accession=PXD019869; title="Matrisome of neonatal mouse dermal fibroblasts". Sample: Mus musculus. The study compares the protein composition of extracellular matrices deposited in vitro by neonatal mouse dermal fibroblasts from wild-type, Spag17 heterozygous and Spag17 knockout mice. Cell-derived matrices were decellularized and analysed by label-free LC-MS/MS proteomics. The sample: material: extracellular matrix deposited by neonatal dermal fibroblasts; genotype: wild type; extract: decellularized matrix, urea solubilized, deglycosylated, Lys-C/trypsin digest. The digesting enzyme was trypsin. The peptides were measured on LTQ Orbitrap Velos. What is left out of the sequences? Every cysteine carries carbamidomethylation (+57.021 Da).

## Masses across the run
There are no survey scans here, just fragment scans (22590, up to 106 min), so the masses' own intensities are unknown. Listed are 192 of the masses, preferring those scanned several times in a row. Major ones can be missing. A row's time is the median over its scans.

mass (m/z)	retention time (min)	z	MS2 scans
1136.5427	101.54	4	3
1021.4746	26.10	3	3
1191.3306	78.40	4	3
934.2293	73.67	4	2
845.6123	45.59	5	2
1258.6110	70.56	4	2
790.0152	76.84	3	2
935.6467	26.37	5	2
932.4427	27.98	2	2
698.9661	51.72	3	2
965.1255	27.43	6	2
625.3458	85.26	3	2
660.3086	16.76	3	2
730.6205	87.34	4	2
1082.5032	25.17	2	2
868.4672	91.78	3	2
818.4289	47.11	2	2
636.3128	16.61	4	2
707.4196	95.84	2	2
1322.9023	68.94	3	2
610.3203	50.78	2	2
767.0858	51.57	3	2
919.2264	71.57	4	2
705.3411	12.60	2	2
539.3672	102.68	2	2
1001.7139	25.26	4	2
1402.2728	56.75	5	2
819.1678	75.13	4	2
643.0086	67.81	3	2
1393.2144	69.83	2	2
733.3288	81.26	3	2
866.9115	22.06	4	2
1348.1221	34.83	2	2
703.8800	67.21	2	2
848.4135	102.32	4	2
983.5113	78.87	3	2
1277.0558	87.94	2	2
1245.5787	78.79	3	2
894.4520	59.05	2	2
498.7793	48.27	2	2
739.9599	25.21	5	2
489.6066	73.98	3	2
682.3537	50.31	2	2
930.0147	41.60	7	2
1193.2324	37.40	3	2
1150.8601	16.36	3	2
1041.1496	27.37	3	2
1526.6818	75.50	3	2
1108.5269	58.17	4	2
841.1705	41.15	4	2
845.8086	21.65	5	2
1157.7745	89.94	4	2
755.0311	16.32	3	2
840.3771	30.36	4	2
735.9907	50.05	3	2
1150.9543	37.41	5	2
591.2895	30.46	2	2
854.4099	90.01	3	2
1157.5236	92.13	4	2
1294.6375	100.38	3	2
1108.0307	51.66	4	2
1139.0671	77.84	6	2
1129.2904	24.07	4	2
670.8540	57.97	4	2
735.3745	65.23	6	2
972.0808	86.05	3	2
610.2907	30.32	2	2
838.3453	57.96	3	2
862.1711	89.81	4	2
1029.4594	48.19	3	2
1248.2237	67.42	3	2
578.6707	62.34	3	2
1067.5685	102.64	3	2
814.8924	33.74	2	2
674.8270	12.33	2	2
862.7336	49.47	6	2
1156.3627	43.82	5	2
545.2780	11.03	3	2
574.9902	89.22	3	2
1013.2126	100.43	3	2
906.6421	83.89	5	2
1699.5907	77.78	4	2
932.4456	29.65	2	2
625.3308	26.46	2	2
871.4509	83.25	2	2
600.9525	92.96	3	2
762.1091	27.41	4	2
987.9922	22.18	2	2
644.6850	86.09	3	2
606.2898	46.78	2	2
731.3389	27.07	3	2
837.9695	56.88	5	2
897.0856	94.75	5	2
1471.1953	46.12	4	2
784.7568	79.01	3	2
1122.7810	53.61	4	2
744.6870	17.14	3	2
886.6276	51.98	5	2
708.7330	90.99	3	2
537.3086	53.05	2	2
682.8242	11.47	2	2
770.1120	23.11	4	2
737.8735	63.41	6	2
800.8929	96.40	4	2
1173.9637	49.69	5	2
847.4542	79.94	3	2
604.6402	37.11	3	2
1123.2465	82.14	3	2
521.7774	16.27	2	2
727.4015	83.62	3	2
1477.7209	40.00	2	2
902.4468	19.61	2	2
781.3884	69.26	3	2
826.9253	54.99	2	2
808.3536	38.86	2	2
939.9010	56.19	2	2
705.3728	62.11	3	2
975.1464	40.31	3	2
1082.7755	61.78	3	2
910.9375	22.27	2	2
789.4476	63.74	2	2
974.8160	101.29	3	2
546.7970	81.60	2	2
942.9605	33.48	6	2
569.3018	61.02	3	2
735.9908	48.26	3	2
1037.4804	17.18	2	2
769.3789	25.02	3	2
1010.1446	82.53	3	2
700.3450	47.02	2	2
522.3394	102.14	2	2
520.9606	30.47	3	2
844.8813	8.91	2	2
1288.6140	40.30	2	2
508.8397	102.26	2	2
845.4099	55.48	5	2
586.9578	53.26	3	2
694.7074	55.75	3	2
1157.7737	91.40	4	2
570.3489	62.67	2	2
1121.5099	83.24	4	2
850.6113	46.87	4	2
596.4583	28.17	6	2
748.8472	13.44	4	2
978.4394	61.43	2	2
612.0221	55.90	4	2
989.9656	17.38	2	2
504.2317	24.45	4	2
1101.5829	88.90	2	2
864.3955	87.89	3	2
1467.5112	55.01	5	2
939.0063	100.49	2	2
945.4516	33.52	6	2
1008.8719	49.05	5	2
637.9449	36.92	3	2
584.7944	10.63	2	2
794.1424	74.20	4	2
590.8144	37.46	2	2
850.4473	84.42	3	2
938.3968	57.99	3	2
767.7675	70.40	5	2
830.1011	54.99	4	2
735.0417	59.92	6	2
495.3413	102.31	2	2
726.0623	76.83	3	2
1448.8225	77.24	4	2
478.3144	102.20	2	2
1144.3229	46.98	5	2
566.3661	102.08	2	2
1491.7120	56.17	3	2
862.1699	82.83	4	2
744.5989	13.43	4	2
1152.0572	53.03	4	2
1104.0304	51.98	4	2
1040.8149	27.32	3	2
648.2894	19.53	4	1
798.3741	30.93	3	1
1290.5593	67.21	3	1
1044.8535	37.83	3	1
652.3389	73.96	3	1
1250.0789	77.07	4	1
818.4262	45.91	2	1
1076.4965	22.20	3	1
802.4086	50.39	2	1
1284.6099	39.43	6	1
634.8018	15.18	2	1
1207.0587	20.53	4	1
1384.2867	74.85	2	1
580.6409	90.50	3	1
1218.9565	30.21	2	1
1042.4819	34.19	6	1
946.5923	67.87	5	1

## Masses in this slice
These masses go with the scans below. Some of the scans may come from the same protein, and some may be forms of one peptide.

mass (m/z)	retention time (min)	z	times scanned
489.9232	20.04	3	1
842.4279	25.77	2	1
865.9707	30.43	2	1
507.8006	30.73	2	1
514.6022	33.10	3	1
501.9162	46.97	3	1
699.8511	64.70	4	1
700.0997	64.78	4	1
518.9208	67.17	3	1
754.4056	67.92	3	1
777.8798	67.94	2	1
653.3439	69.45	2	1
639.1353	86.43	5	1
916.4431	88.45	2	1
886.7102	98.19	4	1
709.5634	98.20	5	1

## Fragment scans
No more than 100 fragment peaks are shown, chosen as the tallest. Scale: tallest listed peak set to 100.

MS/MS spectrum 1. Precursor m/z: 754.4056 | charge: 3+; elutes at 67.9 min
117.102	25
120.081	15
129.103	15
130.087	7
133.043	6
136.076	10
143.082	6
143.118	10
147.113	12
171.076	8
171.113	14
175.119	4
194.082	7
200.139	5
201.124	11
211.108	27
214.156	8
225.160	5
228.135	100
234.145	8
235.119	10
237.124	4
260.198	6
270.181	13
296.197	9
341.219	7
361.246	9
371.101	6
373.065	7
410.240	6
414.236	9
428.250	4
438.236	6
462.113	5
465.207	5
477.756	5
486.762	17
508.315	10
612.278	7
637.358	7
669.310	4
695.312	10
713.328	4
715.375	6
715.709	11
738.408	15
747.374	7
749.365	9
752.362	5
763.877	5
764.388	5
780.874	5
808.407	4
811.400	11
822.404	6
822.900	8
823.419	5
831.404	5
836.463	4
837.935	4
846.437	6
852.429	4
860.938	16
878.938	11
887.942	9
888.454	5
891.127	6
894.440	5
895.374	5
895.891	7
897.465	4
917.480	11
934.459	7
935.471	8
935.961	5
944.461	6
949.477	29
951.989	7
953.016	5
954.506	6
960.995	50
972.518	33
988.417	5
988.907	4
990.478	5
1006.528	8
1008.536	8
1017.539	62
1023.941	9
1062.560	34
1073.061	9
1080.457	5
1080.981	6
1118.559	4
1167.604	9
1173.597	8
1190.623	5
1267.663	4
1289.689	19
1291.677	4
Suggested sequence: VQISLVQYSRDPHTEFTLK
Chance of being right: 0.99
Protein: Collagen alpha-1(XII) chain (Col12a1, Q60847)
Fragment ions:
| m/z | ion |
|---|---|
| 147.113 | y1 |
| 260.198 | y2 |
| 361.246 | y3 |
| 508.315 | y4 |
| 637.358 | y5 |
| 738.408 | y6 |
| 438.236 | y7^2+ |
| 972.518 | y8 |
| 486.762 | y8^2+ |
| 747.374 | y12^2+ |
| 811.400 | y13^2+ |
| 860.938 | y14^2+ |
| 917.480 | y15^2+ |
| 960.995 | y16^2+ |
| 1017.539 | y17^2+ |
| 228.135 | b2 |
| 341.219 | b3 |
| 428.250 | b4 |
| 1289.689 | b11 |
| 129.103 | y1-H2O |
| 130.087 | y1-NH3 |
| 954.506 | y8-H2O |
| 477.756 | y8-H2O^2+ |
| 852.429 | y14-NH3^2+ |
| 951.989 | y16-H2O^2+ |
| 1008.536 | y17-H2O^2+ |
| 1073.061 | y18-NH3^2+ |
| 211.108 | b2-NH3 |
| 410.240 | b4-H2O |
| 200.139 | a2 |
| 201.124 | internal IS |
| 235.119 | internal PH |
| 465.207 | internal PHTE |
| 612.278 | internal PHTEF |
| 713.328 | internal PHTEFT |
| 120.081 | F immonium |
| 136.076 | Y immonium |

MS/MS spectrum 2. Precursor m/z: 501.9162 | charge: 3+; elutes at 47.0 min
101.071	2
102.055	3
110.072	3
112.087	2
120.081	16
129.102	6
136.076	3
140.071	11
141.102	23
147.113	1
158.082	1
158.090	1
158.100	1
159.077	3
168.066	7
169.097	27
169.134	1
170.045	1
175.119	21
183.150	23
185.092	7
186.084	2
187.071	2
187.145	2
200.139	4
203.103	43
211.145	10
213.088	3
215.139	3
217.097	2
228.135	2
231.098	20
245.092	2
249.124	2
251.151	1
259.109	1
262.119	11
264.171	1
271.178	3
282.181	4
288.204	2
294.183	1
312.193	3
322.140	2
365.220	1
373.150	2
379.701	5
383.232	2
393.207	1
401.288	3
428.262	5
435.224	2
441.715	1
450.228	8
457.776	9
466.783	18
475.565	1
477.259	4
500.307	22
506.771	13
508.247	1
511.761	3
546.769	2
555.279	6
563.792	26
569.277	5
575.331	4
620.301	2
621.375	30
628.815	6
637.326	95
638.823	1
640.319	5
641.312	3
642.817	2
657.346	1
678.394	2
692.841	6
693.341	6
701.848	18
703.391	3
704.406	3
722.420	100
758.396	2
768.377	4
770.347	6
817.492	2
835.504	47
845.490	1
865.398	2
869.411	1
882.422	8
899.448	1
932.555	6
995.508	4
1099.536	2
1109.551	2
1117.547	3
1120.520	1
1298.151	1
Suggested sequence: TEFNLNQYYRR
Chance of being right: 0.99
Protein: Collagen alpha-1(XII) chain (Col12a1, Q60847)
Fragment ions:
| m/z | ion |
|---|---|
| 175.119 | y1 |
| 657.346 | y4 |
| 393.207 | y5^2+ |
| 899.448 | y6 |
| 450.228 | y6^2+ |
| 506.771 | y7^2+ |
| 563.792 | y8^2+ |
| 637.326 | y9^2+ |
| 701.848 | y10^2+ |
| 231.098 | b2 |
| 477.259 | y3-NH3 |
| 640.319 | y4-NH3 |
| 768.377 | y5-NH3 |
| 882.422 | y6-NH3 |
| 441.715 | y6-NH3^2+ |
| 995.508 | y7-NH3 |
| 1109.551 | y8-NH3 |
| 555.279 | y8-NH3^2+ |
| 628.815 | y9-NH3^2+ |
| 692.841 | y10-H2O^2+ |
| 693.341 | y10-NH3^2+ |
| 213.088 | b2-H2O |
| 203.103 | a2 |
| 101.071 | Q immonium |
| 102.055 | E immonium |
| 112.087 | R-NH3 immonium |
| 120.081 | F immonium |
| 136.076 | Y immonium |

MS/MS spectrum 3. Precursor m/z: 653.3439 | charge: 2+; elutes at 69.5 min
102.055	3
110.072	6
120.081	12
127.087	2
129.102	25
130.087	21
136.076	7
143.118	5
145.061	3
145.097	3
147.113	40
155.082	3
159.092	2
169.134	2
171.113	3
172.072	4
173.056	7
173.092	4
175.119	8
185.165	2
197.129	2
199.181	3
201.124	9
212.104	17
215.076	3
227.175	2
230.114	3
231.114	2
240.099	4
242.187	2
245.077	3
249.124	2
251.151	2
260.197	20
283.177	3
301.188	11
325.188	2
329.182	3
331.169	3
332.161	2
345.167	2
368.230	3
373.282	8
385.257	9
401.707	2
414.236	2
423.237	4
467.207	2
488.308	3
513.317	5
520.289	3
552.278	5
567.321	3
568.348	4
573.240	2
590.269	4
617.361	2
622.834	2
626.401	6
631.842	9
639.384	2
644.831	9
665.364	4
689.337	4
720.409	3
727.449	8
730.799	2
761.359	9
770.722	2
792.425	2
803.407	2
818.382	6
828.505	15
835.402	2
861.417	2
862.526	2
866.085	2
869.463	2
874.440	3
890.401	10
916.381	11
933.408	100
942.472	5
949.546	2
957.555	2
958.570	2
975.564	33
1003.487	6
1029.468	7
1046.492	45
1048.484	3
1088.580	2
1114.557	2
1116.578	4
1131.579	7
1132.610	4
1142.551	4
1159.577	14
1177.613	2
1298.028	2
Suggested sequence: (carb)-EFNRVEDIIK
Chance of being right: 0.90
Protein: Collagen alpha-1(XII) chain (Col12a1, Q60847)
Fragment ions:
| m/z | ion |
|---|---|
| 147.113 | y1 |
| 260.197 | y2 |
| 373.282 | y3 |
| 488.308 | y4 |
| 567.321 | y9^2+ |
| 173.056 | b1 |
| 590.269 | b4 |
| 689.337 | b5 |
| 818.382 | b6 |
| 933.408 | b7 |
| 467.207 | b7^2+ |
| 1046.492 | b8 |
| 1159.577 | b9 |
| 129.102 | y1-H2O |
| 130.087 | y1-NH3 |
| 242.187 | y2-H2O |
| 573.240 | b4-NH3 |
| 916.381 | b7-NH3 |
| 1029.468 | b8-NH3 |
| 1142.551 | b9-NH3 |
| 145.061 | a1 |
| 1131.579 | a9 |
| 644.831 | precursor-NH3^2+ |
| 199.181 | internal II-CO |
| 227.175 | internal II |
| 245.077 | internal ED |
| 102.055 | E immonium |
| 120.081 | F immonium |

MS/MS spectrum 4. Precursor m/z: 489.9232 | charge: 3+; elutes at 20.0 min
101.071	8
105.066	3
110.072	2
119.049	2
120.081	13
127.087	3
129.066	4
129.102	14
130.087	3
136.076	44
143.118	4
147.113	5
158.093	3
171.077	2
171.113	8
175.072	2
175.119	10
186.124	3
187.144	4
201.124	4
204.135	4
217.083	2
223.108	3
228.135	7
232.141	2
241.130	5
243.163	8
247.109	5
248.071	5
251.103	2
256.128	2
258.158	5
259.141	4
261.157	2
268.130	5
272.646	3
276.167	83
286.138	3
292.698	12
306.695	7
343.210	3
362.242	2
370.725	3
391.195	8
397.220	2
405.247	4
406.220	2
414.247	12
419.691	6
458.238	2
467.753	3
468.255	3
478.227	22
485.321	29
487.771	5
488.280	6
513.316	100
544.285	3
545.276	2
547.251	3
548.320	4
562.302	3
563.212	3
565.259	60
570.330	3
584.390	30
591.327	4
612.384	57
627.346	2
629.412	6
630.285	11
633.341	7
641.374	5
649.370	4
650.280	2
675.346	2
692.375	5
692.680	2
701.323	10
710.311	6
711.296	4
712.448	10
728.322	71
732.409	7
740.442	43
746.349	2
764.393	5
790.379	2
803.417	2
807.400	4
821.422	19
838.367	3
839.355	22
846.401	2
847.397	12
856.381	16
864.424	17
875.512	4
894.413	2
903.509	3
Suggested sequence: TRVGVVQYSSDTR
Chance of being right: 0.99
Protein: Collagen alpha-1(XII) chain (Col12a1, Q60847)
Fragment ions:
| m/z | ion |
|---|---|
| 175.119 | y1 |
| 276.167 | y2 |
| 391.195 | y3 |
| 478.227 | y4 |
| 565.259 | y5 |
| 728.322 | y6 |
| 856.381 | y7 |
| 258.158 | b2 |
| 414.247 | b4 |
| 513.316 | b5 |
| 612.384 | b6 |
| 306.695 | b6^2+ |
| 740.442 | b7 |
| 370.725 | b7^2+ |
| 903.509 | b8 |
| 158.093 | y1-NH3 |
| 259.141 | y2-NH3 |
| 547.251 | y5-H2O |
| 710.311 | y6-H2O |
| 711.296 | y6-NH3 |
| 838.367 | y7-H2O |
| 839.355 | y7-NH3 |
| 419.691 | y7-H2O^2+ |
| 675.346 | y12-NH3^2+ |
| 241.130 | b2-NH3 |
| 397.220 | b4-NH3 |
| 485.321 | a5 |
| 584.390 | a6 |
| 712.448 | a7 |
| 875.512 | a8 |
| 175.072 | internal SS |
| 217.083 | internal DT |
| 223.108 | internal YS-CO |
| 228.135 | internal VQ |
| 251.103 | internal YS |
| 101.071 | Q immonium |
| 136.076 | Y immonium |

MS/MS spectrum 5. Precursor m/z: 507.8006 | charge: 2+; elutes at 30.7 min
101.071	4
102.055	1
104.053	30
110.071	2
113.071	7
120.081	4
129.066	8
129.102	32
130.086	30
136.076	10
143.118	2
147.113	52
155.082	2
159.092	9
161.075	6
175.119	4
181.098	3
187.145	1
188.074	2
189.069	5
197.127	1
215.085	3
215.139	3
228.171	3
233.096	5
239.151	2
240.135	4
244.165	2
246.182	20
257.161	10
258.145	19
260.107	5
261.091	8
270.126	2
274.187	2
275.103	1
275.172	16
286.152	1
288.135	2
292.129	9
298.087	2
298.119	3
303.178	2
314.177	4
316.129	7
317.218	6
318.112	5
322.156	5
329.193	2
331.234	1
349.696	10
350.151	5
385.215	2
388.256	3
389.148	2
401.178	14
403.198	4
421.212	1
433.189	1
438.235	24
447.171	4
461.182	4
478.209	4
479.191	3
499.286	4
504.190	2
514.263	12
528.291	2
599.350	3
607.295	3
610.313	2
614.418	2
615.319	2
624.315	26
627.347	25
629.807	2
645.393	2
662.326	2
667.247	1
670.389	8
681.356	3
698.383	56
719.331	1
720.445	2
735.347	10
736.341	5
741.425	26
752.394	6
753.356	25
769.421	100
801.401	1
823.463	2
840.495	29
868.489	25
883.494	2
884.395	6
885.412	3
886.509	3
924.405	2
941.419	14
Suggested sequence: REDLLAAVK
Chance of being right: 0.99
Protein: Collagen alpha-1(XII) chain (Col12a1, Q60847)
Fragment ions:
| m/z | ion |
|---|---|
| 147.113 | y1 |
| 246.182 | y2 |
| 317.218 | y3 |
| 388.256 | y4 |
| 614.418 | y6 |
| 286.152 | b2 |
| 401.178 | b3 |
| 514.263 | b4 |
| 627.347 | b5 |
| 314.177 | b5^2+ |
| 698.383 | b6 |
| 349.696 | b6^2+ |
| 769.421 | b7 |
| 385.215 | b7^2+ |
| 868.489 | b8 |
| 129.102 | y1-H2O |
| 130.086 | y1-NH3 |
| 228.171 | y2-H2O |
| 681.356 | b6-NH3 |
| 752.394 | b7-NH3 |
| 599.350 | a5 |
| 670.389 | a6 |
| 741.425 | a7 |
| 840.495 | a8 |
| 499.286 | precursor-NH3^2+ |
| 102.055 | E immonium |
Likely interfering peptide: AGMEWYQK (2+, m/z 506.73): b2 129.066, b3 260.107, y2 275.172, b4 389.148, y3 438.235, y4 624.315, y5 753.356, y6 884.395, y7 941.419

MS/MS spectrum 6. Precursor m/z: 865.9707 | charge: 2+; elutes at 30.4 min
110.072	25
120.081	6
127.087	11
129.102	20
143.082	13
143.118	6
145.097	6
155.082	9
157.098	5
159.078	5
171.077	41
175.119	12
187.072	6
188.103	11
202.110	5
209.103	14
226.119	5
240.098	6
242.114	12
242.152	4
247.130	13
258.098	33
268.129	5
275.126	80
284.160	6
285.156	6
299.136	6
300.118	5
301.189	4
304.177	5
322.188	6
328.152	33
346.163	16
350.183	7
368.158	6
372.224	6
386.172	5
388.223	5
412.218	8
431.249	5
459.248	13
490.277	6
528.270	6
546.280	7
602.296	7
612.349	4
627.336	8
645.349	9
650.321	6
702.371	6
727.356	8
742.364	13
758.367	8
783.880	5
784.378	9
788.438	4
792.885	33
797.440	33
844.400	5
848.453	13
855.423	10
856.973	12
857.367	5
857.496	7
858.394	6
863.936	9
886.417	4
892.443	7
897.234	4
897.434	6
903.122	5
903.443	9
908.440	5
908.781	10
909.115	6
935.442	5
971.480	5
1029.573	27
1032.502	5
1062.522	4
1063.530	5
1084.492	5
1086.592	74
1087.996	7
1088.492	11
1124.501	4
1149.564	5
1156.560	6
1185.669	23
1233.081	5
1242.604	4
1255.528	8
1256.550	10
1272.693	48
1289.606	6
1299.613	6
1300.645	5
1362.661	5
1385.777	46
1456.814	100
Suggested sequence: HHALSVGPQTTTLNVR
Chance of being right: 0.99
Protein: Collagen alpha-1(XII) chain (Col12a1, Q60847)
Fragment ions:
| m/z | ion |
|---|---|
| 175.119 | y1 |
| 1029.573 | y9 |
| 1086.592 | y10 |
| 1185.669 | y11 |
| 1272.693 | y12 |
| 1385.777 | y13 |
| 1456.814 | y14 |
| 797.440 | y15^2+ |
| 275.126 | b2 |
| 346.163 | b3 |
| 459.248 | b4 |
| 546.280 | b5 |
| 645.349 | b6 |
| 702.371 | b7 |
| 788.438 | y15-H2O^2+ |
| 328.152 | b3-H2O |
| 528.270 | b5-H2O |
| 627.336 | b6-H2O |
| 247.130 | a2 |
| 431.249 | a4 |
| 856.973 | precursor-H2O^2+ |
| 127.087 | internal GP-CO |
| 129.102 | internal VG-CO |
| 155.082 | internal GP |
| 157.098 | internal VG |
| 209.103 | internal HA |
| 226.119 | internal PQ |
| 322.188 | internal HAL |
| 110.072 | H immonium |

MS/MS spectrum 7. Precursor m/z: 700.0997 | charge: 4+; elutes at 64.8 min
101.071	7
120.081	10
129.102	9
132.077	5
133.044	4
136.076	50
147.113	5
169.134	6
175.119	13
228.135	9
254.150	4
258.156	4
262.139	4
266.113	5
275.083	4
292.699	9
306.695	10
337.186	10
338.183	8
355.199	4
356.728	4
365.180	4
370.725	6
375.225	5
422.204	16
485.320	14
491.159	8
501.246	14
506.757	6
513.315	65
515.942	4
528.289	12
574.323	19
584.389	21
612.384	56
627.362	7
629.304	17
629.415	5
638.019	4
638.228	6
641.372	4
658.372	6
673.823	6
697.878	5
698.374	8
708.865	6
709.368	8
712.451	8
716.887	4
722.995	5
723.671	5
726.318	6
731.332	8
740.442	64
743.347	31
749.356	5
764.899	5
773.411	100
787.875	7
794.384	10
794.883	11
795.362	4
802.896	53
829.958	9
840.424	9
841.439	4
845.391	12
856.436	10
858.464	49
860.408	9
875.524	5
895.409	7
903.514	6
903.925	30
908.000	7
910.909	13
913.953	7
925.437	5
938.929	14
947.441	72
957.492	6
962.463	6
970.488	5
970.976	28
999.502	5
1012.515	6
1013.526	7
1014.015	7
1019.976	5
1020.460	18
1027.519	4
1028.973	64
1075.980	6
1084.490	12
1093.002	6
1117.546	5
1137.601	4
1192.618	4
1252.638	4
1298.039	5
Suggested sequence: TRVGVVQYSSDTRTEFNLNQYYR picked at isotope +1
Chance of being right: 0.99
Protein: Collagen alpha-1(XII) chain (Col12a1, Q60847)
Fragment ions:
| m/z | ion |
|---|---|
| 175.119 | y1 |
| 338.183 | y2 |
| 501.246 | y3 |
| 629.304 | y4 |
| 743.347 | y5 |
| 856.436 | y6 |
| 1117.546 | y8 |
| 802.896 | y12^2+ |
| 860.408 | y13^2+ |
| 903.925 | y14^2+ |
| 947.441 | y15^2+ |
| 1028.973 | y16^2+ |
| 1093.002 | y17^2+ |
| 258.156 | b2 |
| 513.315 | b5 |
| 612.384 | b6 |
| 306.695 | b6^2+ |
| 740.442 | b7 |
| 370.725 | b7^2+ |
| 903.514 | b8 |
| 840.424 | b15^2+ |
| 913.953 | b16^2+ |
| 970.976 | b17^2+ |
| 1027.519 | b18^2+ |
| 726.318 | y5-NH3 |
| 794.384 | y12-NH3^2+ |
| 895.409 | y14-NH3^2+ |
| 938.929 | y15-NH3^2+ |
| 1019.976 | y16-H2O^2+ |
| 1020.460 | y16-NH3^2+ |
| 1084.490 | y17-NH3^2+ |
| 962.463 | b17-NH3^2+ |
| 485.320 | a5 |
| 584.389 | a6 |
| 712.451 | a7 |
| 228.135 | internal VQ |
| 101.071 | Q immonium |
| 120.081 | F immonium |
| 136.076 | Y immonium |
| 794.883 | y12-NH3^2+ iso1 |

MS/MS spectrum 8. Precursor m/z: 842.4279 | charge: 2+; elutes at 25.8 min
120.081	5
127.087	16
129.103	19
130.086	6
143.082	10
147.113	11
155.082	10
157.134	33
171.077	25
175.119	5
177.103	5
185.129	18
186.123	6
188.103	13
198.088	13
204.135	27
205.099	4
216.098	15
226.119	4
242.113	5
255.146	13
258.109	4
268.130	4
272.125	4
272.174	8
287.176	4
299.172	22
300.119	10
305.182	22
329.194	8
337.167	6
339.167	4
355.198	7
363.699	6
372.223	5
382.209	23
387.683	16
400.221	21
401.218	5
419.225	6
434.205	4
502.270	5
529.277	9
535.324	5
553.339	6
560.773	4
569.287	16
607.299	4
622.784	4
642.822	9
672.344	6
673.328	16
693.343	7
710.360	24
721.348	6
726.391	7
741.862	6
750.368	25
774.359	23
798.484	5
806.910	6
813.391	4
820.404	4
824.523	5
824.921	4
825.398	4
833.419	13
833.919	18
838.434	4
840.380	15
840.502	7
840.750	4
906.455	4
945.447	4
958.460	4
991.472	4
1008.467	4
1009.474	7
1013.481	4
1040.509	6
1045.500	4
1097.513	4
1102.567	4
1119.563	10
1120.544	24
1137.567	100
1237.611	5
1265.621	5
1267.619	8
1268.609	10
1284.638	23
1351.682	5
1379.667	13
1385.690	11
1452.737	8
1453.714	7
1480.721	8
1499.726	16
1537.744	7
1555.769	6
Suggested sequence: AINTFPYRGGSTNTGK
Chance of being right: 0.99
Protein: Collagen alpha-1(XII) chain (Col12a1, Q60847)
Fragment ions:
| m/z | ion |
|---|---|
| 147.113 | y1 |
| 204.135 | y2 |
| 305.182 | y3 |
| 419.225 | y4 |
| 607.299 | y6 |
| 721.348 | y8 |
| 1040.509 | y10 |
| 1137.567 | y11 |
| 569.287 | y11^2+ |
| 1284.638 | y12 |
| 642.822 | y12^2+ |
| 1385.690 | y13 |
| 693.343 | y13^2+ |
| 1499.726 | y14 |
| 750.368 | y14^2+ |
| 806.910 | y15^2+ |
| 185.129 | b2 |
| 299.172 | b3 |
| 400.221 | b4 |
| 1265.621 | b12 |
| 1379.667 | b13 |
| 1480.721 | b14 |
| 1537.744 | b15 |
| 129.103 | y1-H2O |
| 130.086 | y1-NH3 |
| 186.123 | y2-H2O |
| 287.176 | y3-H2O |
| 401.218 | y4-H2O |
| 1119.563 | y11-H2O |
| 1120.544 | y11-NH3 |
| 560.773 | y11-NH3^2+ |
| 1267.619 | y12-NH3 |
| 741.862 | y14-NH3^2+ |
| 382.209 | b4-H2O |
| 529.277 | b5-H2O |
| 157.134 | a2 |
| 372.223 | a4 |
| 1351.682 | a13 |
| 833.419 | precursor-H2O^2+ |
| 833.919 | precursor-NH3^2+ |
| 188.103 | internal NT-CO |
| 198.088 | internal NT-H2O |
| 216.098 | internal NT |
| 120.081 | F immonium |

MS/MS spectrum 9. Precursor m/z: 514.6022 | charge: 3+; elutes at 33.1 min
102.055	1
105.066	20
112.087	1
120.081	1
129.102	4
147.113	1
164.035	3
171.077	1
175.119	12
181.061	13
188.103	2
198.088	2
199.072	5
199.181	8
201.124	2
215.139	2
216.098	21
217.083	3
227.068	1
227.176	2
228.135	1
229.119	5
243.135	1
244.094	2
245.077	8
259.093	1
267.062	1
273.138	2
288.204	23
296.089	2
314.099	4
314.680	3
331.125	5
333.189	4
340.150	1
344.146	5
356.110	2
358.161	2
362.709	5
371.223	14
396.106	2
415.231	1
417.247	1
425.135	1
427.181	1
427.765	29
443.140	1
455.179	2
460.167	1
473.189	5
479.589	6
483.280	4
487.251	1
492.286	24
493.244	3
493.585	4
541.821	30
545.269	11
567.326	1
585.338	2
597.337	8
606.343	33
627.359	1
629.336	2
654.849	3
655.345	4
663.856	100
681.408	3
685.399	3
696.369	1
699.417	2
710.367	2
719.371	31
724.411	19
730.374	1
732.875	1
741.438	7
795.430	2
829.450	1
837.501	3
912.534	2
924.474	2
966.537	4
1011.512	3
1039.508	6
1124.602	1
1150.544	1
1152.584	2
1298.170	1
Suggested sequence: SQDEVEIPARELR
Chance of being right: 0.99
Protein: Collagen alpha-1(XII) chain (Col12a1, Q60847)
Fragment ions:
| m/z | ion |
|---|---|
| 175.119 | y1 |
| 288.204 | y2 |
| 417.247 | y3 |
| 741.438 | y6 |
| 371.223 | y6^2+ |
| 427.765 | y7^2+ |
| 492.286 | y8^2+ |
| 541.821 | y9^2+ |
| 606.343 | y10^2+ |
| 663.856 | y11^2+ |
| 216.098 | b2 |
| 331.125 | b3 |
| 460.167 | b4 |
| 627.359 | y5-NH3 |
| 724.411 | y6-NH3 |
| 362.709 | y6-NH3^2+ |
| 837.501 | y7-NH3 |
| 966.537 | y8-NH3 |
| 483.280 | y8-H2O^2+ |
| 597.337 | y10-H2O^2+ |
| 654.849 | y11-H2O^2+ |
| 655.345 | y11-NH3^2+ |
| 719.371 | y12-NH3^2+ |
| 198.088 | b2-H2O |
| 199.072 | b2-NH3 |
| 314.099 | b3-NH3 |
| 443.140 | b4-NH3 |
| 188.103 | a2 |
| 201.124 | internal EV-CO |
| 215.139 | internal EI-CO |
| 217.083 | internal DE-CO |
| 227.068 | internal DE-H2O |
| 229.119 | internal EV |
| 243.135 | internal EI |
| 244.094 | internal QD |
| 245.077 | internal DE |
| 340.150 | internal EVE-H2O |
| 344.146 | internal DEV |
| 358.161 | internal EVE |
| 473.189 | internal DEVE |
| 567.326 | internal PAREL |
| 102.055 | E immonium |
| 112.087 | R-NH3 immonium |

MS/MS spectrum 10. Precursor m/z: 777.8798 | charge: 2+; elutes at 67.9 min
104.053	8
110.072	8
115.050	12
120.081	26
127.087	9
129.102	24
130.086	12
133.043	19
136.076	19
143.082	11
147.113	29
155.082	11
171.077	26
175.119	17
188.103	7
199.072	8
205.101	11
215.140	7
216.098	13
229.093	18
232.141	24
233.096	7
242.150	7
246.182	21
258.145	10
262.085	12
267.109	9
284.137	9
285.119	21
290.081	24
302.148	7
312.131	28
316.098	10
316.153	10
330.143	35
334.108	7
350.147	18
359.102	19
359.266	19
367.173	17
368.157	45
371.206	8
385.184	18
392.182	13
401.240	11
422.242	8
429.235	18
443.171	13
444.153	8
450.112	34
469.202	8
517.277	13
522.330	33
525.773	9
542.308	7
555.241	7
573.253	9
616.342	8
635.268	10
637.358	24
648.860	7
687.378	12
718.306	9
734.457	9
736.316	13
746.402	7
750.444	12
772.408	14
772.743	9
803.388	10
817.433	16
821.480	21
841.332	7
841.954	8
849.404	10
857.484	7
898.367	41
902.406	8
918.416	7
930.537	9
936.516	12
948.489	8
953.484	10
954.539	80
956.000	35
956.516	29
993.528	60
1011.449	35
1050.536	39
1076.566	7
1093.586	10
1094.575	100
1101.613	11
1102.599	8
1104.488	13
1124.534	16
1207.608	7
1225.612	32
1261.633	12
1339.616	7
Suggested sequence: GGNTMTGDAIDYLVK
Chance of being right: 0.99
Protein: Collagen alpha-1(XII) chain (Col12a1, Q60847)
Fragment ions:
| m/z | ion |
|---|---|
| 147.113 | y1 |
| 246.182 | y2 |
| 359.266 | y3 |
| 522.330 | y4 |
| 637.358 | y5 |
| 750.444 | y6 |
| 821.480 | y7 |
| 993.528 | y9 |
| 1094.575 | y10 |
| 1225.612 | y11 |
| 115.050 | b2 |
| 229.093 | b3 |
| 330.143 | b4 |
| 129.102 | y1-H2O |
| 130.086 | y1-NH3 |
| 1076.566 | y10-H2O |
| 1207.608 | y11-H2O |
| 312.131 | b4-H2O |
| 443.171 | b5-H2O |
| 444.153 | b5-NH3 |
| 302.148 | a4 |
| 392.182 | internal IDY |
| 104.053 | M immonium |
| 136.076 | Y immonium |

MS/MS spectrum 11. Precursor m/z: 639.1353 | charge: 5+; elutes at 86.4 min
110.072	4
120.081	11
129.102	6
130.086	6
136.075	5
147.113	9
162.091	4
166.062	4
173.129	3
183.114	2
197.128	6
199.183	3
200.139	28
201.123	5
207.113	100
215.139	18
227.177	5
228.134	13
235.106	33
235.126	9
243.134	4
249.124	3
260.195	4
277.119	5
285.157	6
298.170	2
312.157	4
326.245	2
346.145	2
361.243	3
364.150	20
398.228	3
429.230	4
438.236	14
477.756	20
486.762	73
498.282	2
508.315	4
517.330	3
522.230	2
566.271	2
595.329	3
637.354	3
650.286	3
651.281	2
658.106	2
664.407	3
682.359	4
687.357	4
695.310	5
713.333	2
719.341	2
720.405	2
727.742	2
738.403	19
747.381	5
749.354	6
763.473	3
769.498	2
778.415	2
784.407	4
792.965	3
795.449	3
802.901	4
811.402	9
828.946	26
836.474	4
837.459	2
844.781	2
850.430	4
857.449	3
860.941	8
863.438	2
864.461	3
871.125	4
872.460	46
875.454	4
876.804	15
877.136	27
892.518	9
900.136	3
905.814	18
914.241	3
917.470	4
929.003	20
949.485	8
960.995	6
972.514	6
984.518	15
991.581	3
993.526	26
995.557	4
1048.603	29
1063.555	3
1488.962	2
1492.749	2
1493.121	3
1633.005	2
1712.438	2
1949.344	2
Relative to scan 1, the neutral mass is about 930.45 Da heavier. Recurring here: that scan's y7^2+, y8, y8^2+, y12^2+, y13^2+, y14^2+, y15^2+ and y16^2+.
Suggested sequence: SFEISPNRVQISLVQYSRDPHTEFTLK
Chance of being right: 0.99
Protein: Collagen alpha-1(XII) chain (Col12a1, Q60847)
Fragment ions:
| m/z | ion |
|---|---|
| 147.113 | y1 |
| 260.195 | y2 |
| 361.243 | y3 |
| 508.315 | y4 |
| 637.354 | y5 |
| 738.403 | y6 |
| 875.454 | y7 |
| 438.236 | y7^2+ |
| 972.514 | y8 |
| 486.762 | y8^2+ |
| 747.381 | y12^2+ |
| 811.402 | y13^2+ |
| 860.941 | y14^2+ |
| 917.470 | y15^2+ |
| 960.995 | y16^2+ |
| 876.804 | y22^3+ |
| 905.814 | y23^3+ |
| 235.106 | b2 |
| 364.150 | b3 |
| 129.102 | y1-H2O |
| 130.086 | y1-NH3 |
| 720.405 | y6-H2O |
| 857.449 | y7-H2O |
| 429.230 | y7-H2O^2+ |
| 477.756 | y8-H2O^2+ |
| 802.901 | y13-NH3^2+ |
| 346.145 | b3-H2O |
| 207.113 | a2 |
| 173.129 | internal IS-CO |
| 183.114 | internal IS-H2O |
| 197.128 | internal TL-H2O |
| 200.139 | internal VQ-CO |
| 201.123 | internal IS |
| 215.139 | internal TL |
| 228.134 | internal VQ |
| 243.134 | internal EI |
| 249.124 | internal FT |
| 277.119 | internal FE |
| 498.282 | internal NRVQ |
| 522.230 | internal YSRD |
| 595.329 | internal PNRVQ |
| 110.072 | H immonium |
| 120.081 | F immonium |
| 136.075 | Y immonium |
| 877.136 | y22^3+ iso1 |

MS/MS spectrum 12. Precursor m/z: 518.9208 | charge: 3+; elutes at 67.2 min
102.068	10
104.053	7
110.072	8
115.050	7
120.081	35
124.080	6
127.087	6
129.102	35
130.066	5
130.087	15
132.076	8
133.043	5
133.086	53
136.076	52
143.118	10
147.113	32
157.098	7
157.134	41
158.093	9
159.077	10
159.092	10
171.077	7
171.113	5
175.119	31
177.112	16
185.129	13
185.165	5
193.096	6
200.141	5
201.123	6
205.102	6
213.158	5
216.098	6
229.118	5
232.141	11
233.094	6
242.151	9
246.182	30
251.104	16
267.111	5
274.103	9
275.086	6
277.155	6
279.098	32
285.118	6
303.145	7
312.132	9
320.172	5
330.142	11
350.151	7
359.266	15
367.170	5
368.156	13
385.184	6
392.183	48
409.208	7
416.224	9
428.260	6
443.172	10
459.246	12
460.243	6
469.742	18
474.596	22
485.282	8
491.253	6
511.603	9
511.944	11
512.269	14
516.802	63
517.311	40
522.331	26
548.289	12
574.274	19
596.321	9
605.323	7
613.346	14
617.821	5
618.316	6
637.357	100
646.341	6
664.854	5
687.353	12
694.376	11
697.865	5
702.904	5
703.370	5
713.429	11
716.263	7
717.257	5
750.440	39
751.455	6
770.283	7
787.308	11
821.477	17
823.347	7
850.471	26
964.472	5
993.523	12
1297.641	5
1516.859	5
Same neutral mass as scan 10, in a different charge state. The peaks in common include scan 10's y1, y2, y3, y4, y5, y6, y7 and y9.
Suggested sequence: GGNTMTGDAIDYLVK
Chance of being right: 0.99
Protein: Collagen alpha-1(XII) chain (Col12a1, Q60847)
Fragment ions:
| m/z | ion |
|---|---|
| 147.113 | y1 |
| 246.182 | y2 |
| 359.266 | y3 |
| 522.331 | y4 |
| 637.357 | y5 |
| 750.440 | y6 |
| 821.477 | y7 |
| 993.523 | y9 |
| 115.050 | b2 |
| 330.142 | b4 |
| 129.102 | y1-H2O |
| 130.087 | y1-NH3 |
| 460.243 | y8-NH3^2+ |
| 312.132 | b4-H2O |
| 443.172 | b5-H2O |
| 716.263 | b8-H2O |
| 717.257 | b8-NH3 |
| 787.308 | b9-H2O |
| 274.103 | internal TGD |
| 392.183 | internal IDY |
| 491.253 | internal DYLV |
| 104.053 | M immonium |
| 136.076 | Y immonium |

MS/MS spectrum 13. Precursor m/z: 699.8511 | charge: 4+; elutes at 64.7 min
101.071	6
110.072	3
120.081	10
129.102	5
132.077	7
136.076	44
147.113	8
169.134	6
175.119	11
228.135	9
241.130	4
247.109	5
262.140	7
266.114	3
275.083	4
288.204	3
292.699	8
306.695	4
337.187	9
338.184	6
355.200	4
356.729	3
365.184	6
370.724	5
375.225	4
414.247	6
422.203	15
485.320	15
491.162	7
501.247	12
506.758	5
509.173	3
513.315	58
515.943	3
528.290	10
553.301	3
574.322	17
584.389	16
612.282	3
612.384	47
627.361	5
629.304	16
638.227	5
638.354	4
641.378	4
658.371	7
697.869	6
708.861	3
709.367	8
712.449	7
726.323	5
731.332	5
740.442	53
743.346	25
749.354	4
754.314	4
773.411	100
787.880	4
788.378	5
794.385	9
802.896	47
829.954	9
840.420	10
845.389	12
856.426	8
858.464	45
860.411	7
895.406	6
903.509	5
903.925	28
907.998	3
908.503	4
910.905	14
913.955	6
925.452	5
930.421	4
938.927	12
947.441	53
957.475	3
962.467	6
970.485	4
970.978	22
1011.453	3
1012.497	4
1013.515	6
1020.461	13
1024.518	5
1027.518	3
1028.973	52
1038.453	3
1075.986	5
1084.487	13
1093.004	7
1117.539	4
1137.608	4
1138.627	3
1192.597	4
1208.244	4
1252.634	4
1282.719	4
Relative to scan 4, the neutral mass is about 1328.63 Da heavier. Shared peaks include scan 4's b4, b5, b6, b6^2+, b7, b7^2+, b8 and y1.
Suggested sequence: TRVGVVQYSSDTRTEFNLNQYYR
Chance of being right: 0.99
Protein: Collagen alpha-1(XII) chain (Col12a1, Q60847)
Fragment ions:
| m/z | ion |
|---|---|
| 175.119 | y1 |
| 338.184 | y2 |
| 501.247 | y3 |
| 629.304 | y4 |
| 743.346 | y5 |
| 856.426 | y6 |
| 970.485 | y7 |
| 1117.539 | y8 |
| 802.896 | y12^2+ |
| 860.411 | y13^2+ |
| 903.925 | y14^2+ |
| 947.441 | y15^2+ |
| 1028.973 | y16^2+ |
| 1093.004 | y17^2+ |
| 414.247 | b4 |
| 513.315 | b5 |
| 612.384 | b6 |
| 306.695 | b6^2+ |
| 740.442 | b7 |
| 370.724 | b7^2+ |
| 903.509 | b8 |
| 1192.597 | b11 |
| 840.420 | b15^2+ |
| 913.955 | b16^2+ |
| 970.978 | b17^2+ |
| 1027.518 | b18^2+ |
| 612.282 | y4-NH3 |
| 726.323 | y5-NH3 |
| 794.385 | y12-NH3^2+ |
| 895.406 | y14-NH3^2+ |
| 938.927 | y15-NH3^2+ |
| 1020.461 | y16-NH3^2+ |
| 1084.487 | y17-NH3^2+ |
| 241.130 | b2-NH3 |
| 962.467 | b17-NH3^2+ |
| 485.320 | a5 |
| 584.389 | a6 |
| 712.449 | a7 |
| 228.135 | internal VQ |
| 101.071 | Q immonium |
| 120.081 | F immonium |
| 136.076 | Y immonium |

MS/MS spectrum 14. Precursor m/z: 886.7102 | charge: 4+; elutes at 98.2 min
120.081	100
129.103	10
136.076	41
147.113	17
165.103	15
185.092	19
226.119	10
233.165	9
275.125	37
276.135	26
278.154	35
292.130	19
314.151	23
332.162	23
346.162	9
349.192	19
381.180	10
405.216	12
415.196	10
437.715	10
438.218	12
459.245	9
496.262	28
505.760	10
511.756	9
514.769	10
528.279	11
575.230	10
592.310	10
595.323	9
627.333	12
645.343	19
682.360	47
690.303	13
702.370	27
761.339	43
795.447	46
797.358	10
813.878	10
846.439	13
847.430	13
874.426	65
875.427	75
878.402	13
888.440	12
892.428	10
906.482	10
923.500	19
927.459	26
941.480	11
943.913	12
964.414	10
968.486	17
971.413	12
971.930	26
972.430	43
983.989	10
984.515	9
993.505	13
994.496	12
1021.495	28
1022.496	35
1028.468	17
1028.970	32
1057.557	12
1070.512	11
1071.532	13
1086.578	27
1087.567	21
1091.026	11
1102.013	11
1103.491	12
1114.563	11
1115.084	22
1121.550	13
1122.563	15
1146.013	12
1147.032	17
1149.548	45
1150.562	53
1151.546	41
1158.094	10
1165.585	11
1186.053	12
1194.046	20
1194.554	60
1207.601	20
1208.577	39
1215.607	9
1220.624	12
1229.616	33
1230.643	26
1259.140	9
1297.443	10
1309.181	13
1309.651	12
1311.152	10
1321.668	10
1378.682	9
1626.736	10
Compared with scan 6, this peptide measures about 1812.88 Da heavier. The peaks in common include scan 6's b2, b3, b4, b6 and b7.
Suggested sequence: HHALSVGPQTTTLNVRDLTADTEYQISVFAMK
Chance of being right: 0.90
Protein: Collagen alpha-1(XII) chain (Col12a1, Q60847)
Fragment ions:
| m/z | ion |
|---|---|
| 147.113 | y1 |
| 278.154 | y2 |
| 349.192 | y3 |
| 496.262 | y4 |
| 595.323 | y5 |
| 682.360 | y6 |
| 795.447 | y7 |
| 923.500 | y8 |
| 1086.578 | y9 |
| 1215.607 | y10 |
| 994.496 | y17^2+ |
| 1309.181 | y23^2+ |
| 275.125 | b2 |
| 346.162 | b3 |
| 459.245 | b4 |
| 645.343 | b6 |
| 702.370 | b7 |
| 514.769 | b10^2+ |
| 1230.643 | b12 |
| 1114.563 | b21^2+ |
| 1229.616 | b23^2+ |
| 1311.152 | b24^2+ |
| 874.426 | b24^3+ |
| 129.103 | y1-H2O |
| 332.162 | y3-NH3 |
| 906.482 | y8-NH3 |
| 627.333 | b6-H2O |
| 505.760 | b10-H2O^2+ |
| 1220.624 | b23-H2O^2+ |
| 405.216 | internal YQI |
| 120.081 | F immonium |
| 136.076 | Y immonium |

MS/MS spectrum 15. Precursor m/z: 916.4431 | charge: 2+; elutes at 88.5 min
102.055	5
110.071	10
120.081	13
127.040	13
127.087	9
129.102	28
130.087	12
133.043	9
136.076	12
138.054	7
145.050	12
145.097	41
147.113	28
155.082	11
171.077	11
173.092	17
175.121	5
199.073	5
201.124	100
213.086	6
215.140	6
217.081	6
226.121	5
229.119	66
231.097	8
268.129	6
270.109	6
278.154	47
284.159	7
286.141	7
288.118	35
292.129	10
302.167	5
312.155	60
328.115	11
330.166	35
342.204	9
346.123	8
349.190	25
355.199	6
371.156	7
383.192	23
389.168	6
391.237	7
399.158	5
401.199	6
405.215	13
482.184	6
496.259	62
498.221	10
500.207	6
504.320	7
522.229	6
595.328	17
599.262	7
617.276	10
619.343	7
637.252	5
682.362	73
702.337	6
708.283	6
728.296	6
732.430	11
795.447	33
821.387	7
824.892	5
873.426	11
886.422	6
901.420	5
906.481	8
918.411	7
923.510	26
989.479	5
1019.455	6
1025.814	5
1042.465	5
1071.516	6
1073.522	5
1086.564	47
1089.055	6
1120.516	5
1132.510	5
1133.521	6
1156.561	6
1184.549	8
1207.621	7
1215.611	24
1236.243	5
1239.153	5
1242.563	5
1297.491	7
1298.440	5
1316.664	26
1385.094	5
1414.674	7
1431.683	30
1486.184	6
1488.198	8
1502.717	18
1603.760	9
Against scan 14, the neutral mass is about 1711.94 Da lighter. The peaks in common include that scan's y3, y4, y5, y6, y7, y8, y9 and y10.
Suggested sequence: DLTADTEYQISVFAMK
Chance of being right: 0.99
Protein: Collagen alpha-1(XII) chain (Col12a1, Q60847)
Fragment ions:
| m/z | ion |
|---|---|
| 147.113 | y1 |
| 278.154 | y2 |
| 349.190 | y3 |
| 496.259 | y4 |
| 595.328 | y5 |
| 682.362 | y6 |
| 795.447 | y7 |
| 923.510 | y8 |
| 1086.564 | y9 |
| 1215.611 | y10 |
| 1316.664 | y11 |
| 1431.683 | y12 |
| 1502.717 | y13 |
| 1603.760 | y14 |
| 229.119 | b2 |
| 330.166 | b3 |
| 401.199 | b4 |
| 617.276 | b6 |
| 129.102 | y1-H2O |
| 130.087 | y1-NH3 |
| 906.481 | y8-NH3 |
| 1414.674 | y12-NH3 |
| 312.155 | b3-H2O |
| 383.192 | b4-H2O |
| 498.221 | b5-H2O |
| 599.262 | b6-H2O |
| 1132.510 | b10-H2O |
| 201.124 | a2 |
| 302.167 | a3 |
| 145.097 | internal TA-CO |
| 155.082 | internal TA-H2O |
| 173.092 | internal TA |
| 199.073 | internal DT-H2O |
| 213.086 | internal TE-H2O |
| 215.140 | internal LT |
| 217.081 | internal DT |
| 231.097 | internal TE |
| 270.109 | internal TAD-H2O |
| 288.118 | internal TAD |
| 292.129 | internal YQ |
| 328.115 | internal DTE-H2O |
| 346.123 | internal DTE |
| 389.168 | internal TADT |
| 405.215 | internal YQI |
| 102.055 | E immonium |
| 120.081 | F immonium |
| 136.076 | Y immonium |
| 1133.521 | b10-H2O iso1 |

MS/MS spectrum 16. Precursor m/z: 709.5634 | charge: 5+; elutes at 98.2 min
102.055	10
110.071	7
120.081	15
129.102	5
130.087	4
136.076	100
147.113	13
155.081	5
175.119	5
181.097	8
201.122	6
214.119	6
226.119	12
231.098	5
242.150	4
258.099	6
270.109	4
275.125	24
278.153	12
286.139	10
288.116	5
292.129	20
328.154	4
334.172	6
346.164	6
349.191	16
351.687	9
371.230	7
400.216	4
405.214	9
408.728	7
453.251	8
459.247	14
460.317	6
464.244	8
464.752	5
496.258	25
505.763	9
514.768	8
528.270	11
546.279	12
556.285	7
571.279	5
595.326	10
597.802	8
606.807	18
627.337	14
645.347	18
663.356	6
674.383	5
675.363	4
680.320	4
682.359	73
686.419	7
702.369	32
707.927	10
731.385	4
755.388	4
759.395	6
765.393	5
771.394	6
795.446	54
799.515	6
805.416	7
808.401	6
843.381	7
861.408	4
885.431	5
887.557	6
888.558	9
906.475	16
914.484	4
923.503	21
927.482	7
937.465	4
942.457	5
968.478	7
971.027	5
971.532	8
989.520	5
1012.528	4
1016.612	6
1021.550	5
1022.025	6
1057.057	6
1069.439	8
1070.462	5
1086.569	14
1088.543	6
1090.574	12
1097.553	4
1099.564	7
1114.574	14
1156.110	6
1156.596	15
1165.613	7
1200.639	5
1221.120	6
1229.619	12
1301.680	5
The same neutral mass as scan 14, in a different charge state and at about the same time. The peaks in common include that scan's y2, y3, y4, y5, y6, y7, y8 and y9.
Suggested sequence: HHALSVGPQTTTLNVRDLTADTEYQISVFAMK
Chance of being right: 0.99
Protein: Collagen alpha-1(XII) chain (Col12a1, Q60847)
Fragment ions:
| m/z | ion |
|---|---|
| 147.113 | y1 |
| 278.153 | y2 |
| 349.191 | y3 |
| 496.258 | y4 |
| 595.326 | y5 |
| 682.359 | y6 |
| 795.446 | y7 |
| 923.503 | y8 |
| 1086.569 | y9 |
| 1090.574 | y30^3+ |
| 275.125 | b2 |
| 346.164 | b3 |
| 459.247 | b4 |
| 546.279 | b5 |
| 645.347 | b6 |
| 702.369 | b7 |
| 351.687 | b7^2+ |
| 400.216 | b8^2+ |
| 927.482 | b9 |
| 464.244 | b9^2+ |
| 514.768 | b10^2+ |
| 914.484 | b17^2+ |
| 971.027 | b18^2+ |
| 1021.550 | b19^2+ |
| 1057.057 | b20^2+ |
| 1114.574 | b21^2+ |
| 1229.619 | b23^2+ |
| 129.102 | y1-H2O |
| 130.087 | y1-NH3 |
| 906.475 | y8-NH3 |
| 453.251 | y8-H2O^2+ |
| 328.154 | b3-H2O |
| 528.270 | b5-H2O |
| 627.337 | b6-H2O |
| 505.763 | b10-H2O^2+ |
| 556.285 | b11-H2O^2+ |
| 606.807 | b12-H2O^2+ |
| 663.356 | b13-H2O^2+ |
| 1012.528 | b19-H2O^2+ |
| 1156.596 | b22-NH3^2+ |
| 1221.120 | b23-NH3^2+ |
| 155.081 | internal GP |
| 201.122 | internal LS |
| 214.119 | internal NV |
| 226.119 | internal PQ |
| 231.098 | internal TE |
| 242.150 | internal QI |
| 292.129 | internal YQ |
| 371.230 | internal ALSV |
| 405.214 | internal YQI |
| 102.055 | E immonium |
| 110.071 | H immonium |
| 120.081 | F immonium |
| 136.076 | Y immonium |
| 971.532 | b18^2+ iso1 |

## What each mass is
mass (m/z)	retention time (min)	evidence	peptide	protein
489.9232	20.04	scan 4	TRVGVVQYSSDTR	Col12a1
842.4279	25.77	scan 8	AINTFPYRGGSTNTGK	Col12a1
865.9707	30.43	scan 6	HHALSVGPQTTTLNVR	Col12a1
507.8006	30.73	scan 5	REDLLAAVK	Col12a1
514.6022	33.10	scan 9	SQDEVEIPARELR	Col12a1
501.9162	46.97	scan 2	TEFNLNQYYRR	Col12a1
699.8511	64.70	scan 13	TRVGVVQYSSDTRTEFNLNQYYR	Col12a1
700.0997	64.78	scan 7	TRVGVVQYSSDTRTEFNLNQYYR picked at isotope +1	Col12a1
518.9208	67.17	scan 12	GGNTMTGDAIDYLVK	Col12a1
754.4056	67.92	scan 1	VQISLVQYSRDPHTEFTLK	Col12a1
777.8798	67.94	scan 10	GGNTMTGDAIDYLVK	Col12a1
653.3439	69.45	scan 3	(carb)-EFNRVEDIIK	Col12a1
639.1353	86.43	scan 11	SFEISPNRVQISLVQYSRDPHTEFTLK	Col12a1
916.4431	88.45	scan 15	DLTADTEYQISVFAMK	Col12a1
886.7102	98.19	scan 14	HHALSVGPQTTTLNVRDLTADTEYQISVFAMK	Col12a1
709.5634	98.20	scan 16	HHALSVGPQTTTLNVRDLTADTEYQISVFAMK	Col12a1

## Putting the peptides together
- Scans 1, 2, 3, 4, 5, 6, 7, 8, 9, 10, 11, 12, 13, 14, 15 and 16: 13 peptides of Collagen alpha-1(XII) chain (Col12a1, Q60847). These scans cover residues 177-208, 214-228, 253-265, 377-408 and 469-521 of its 3120 residues.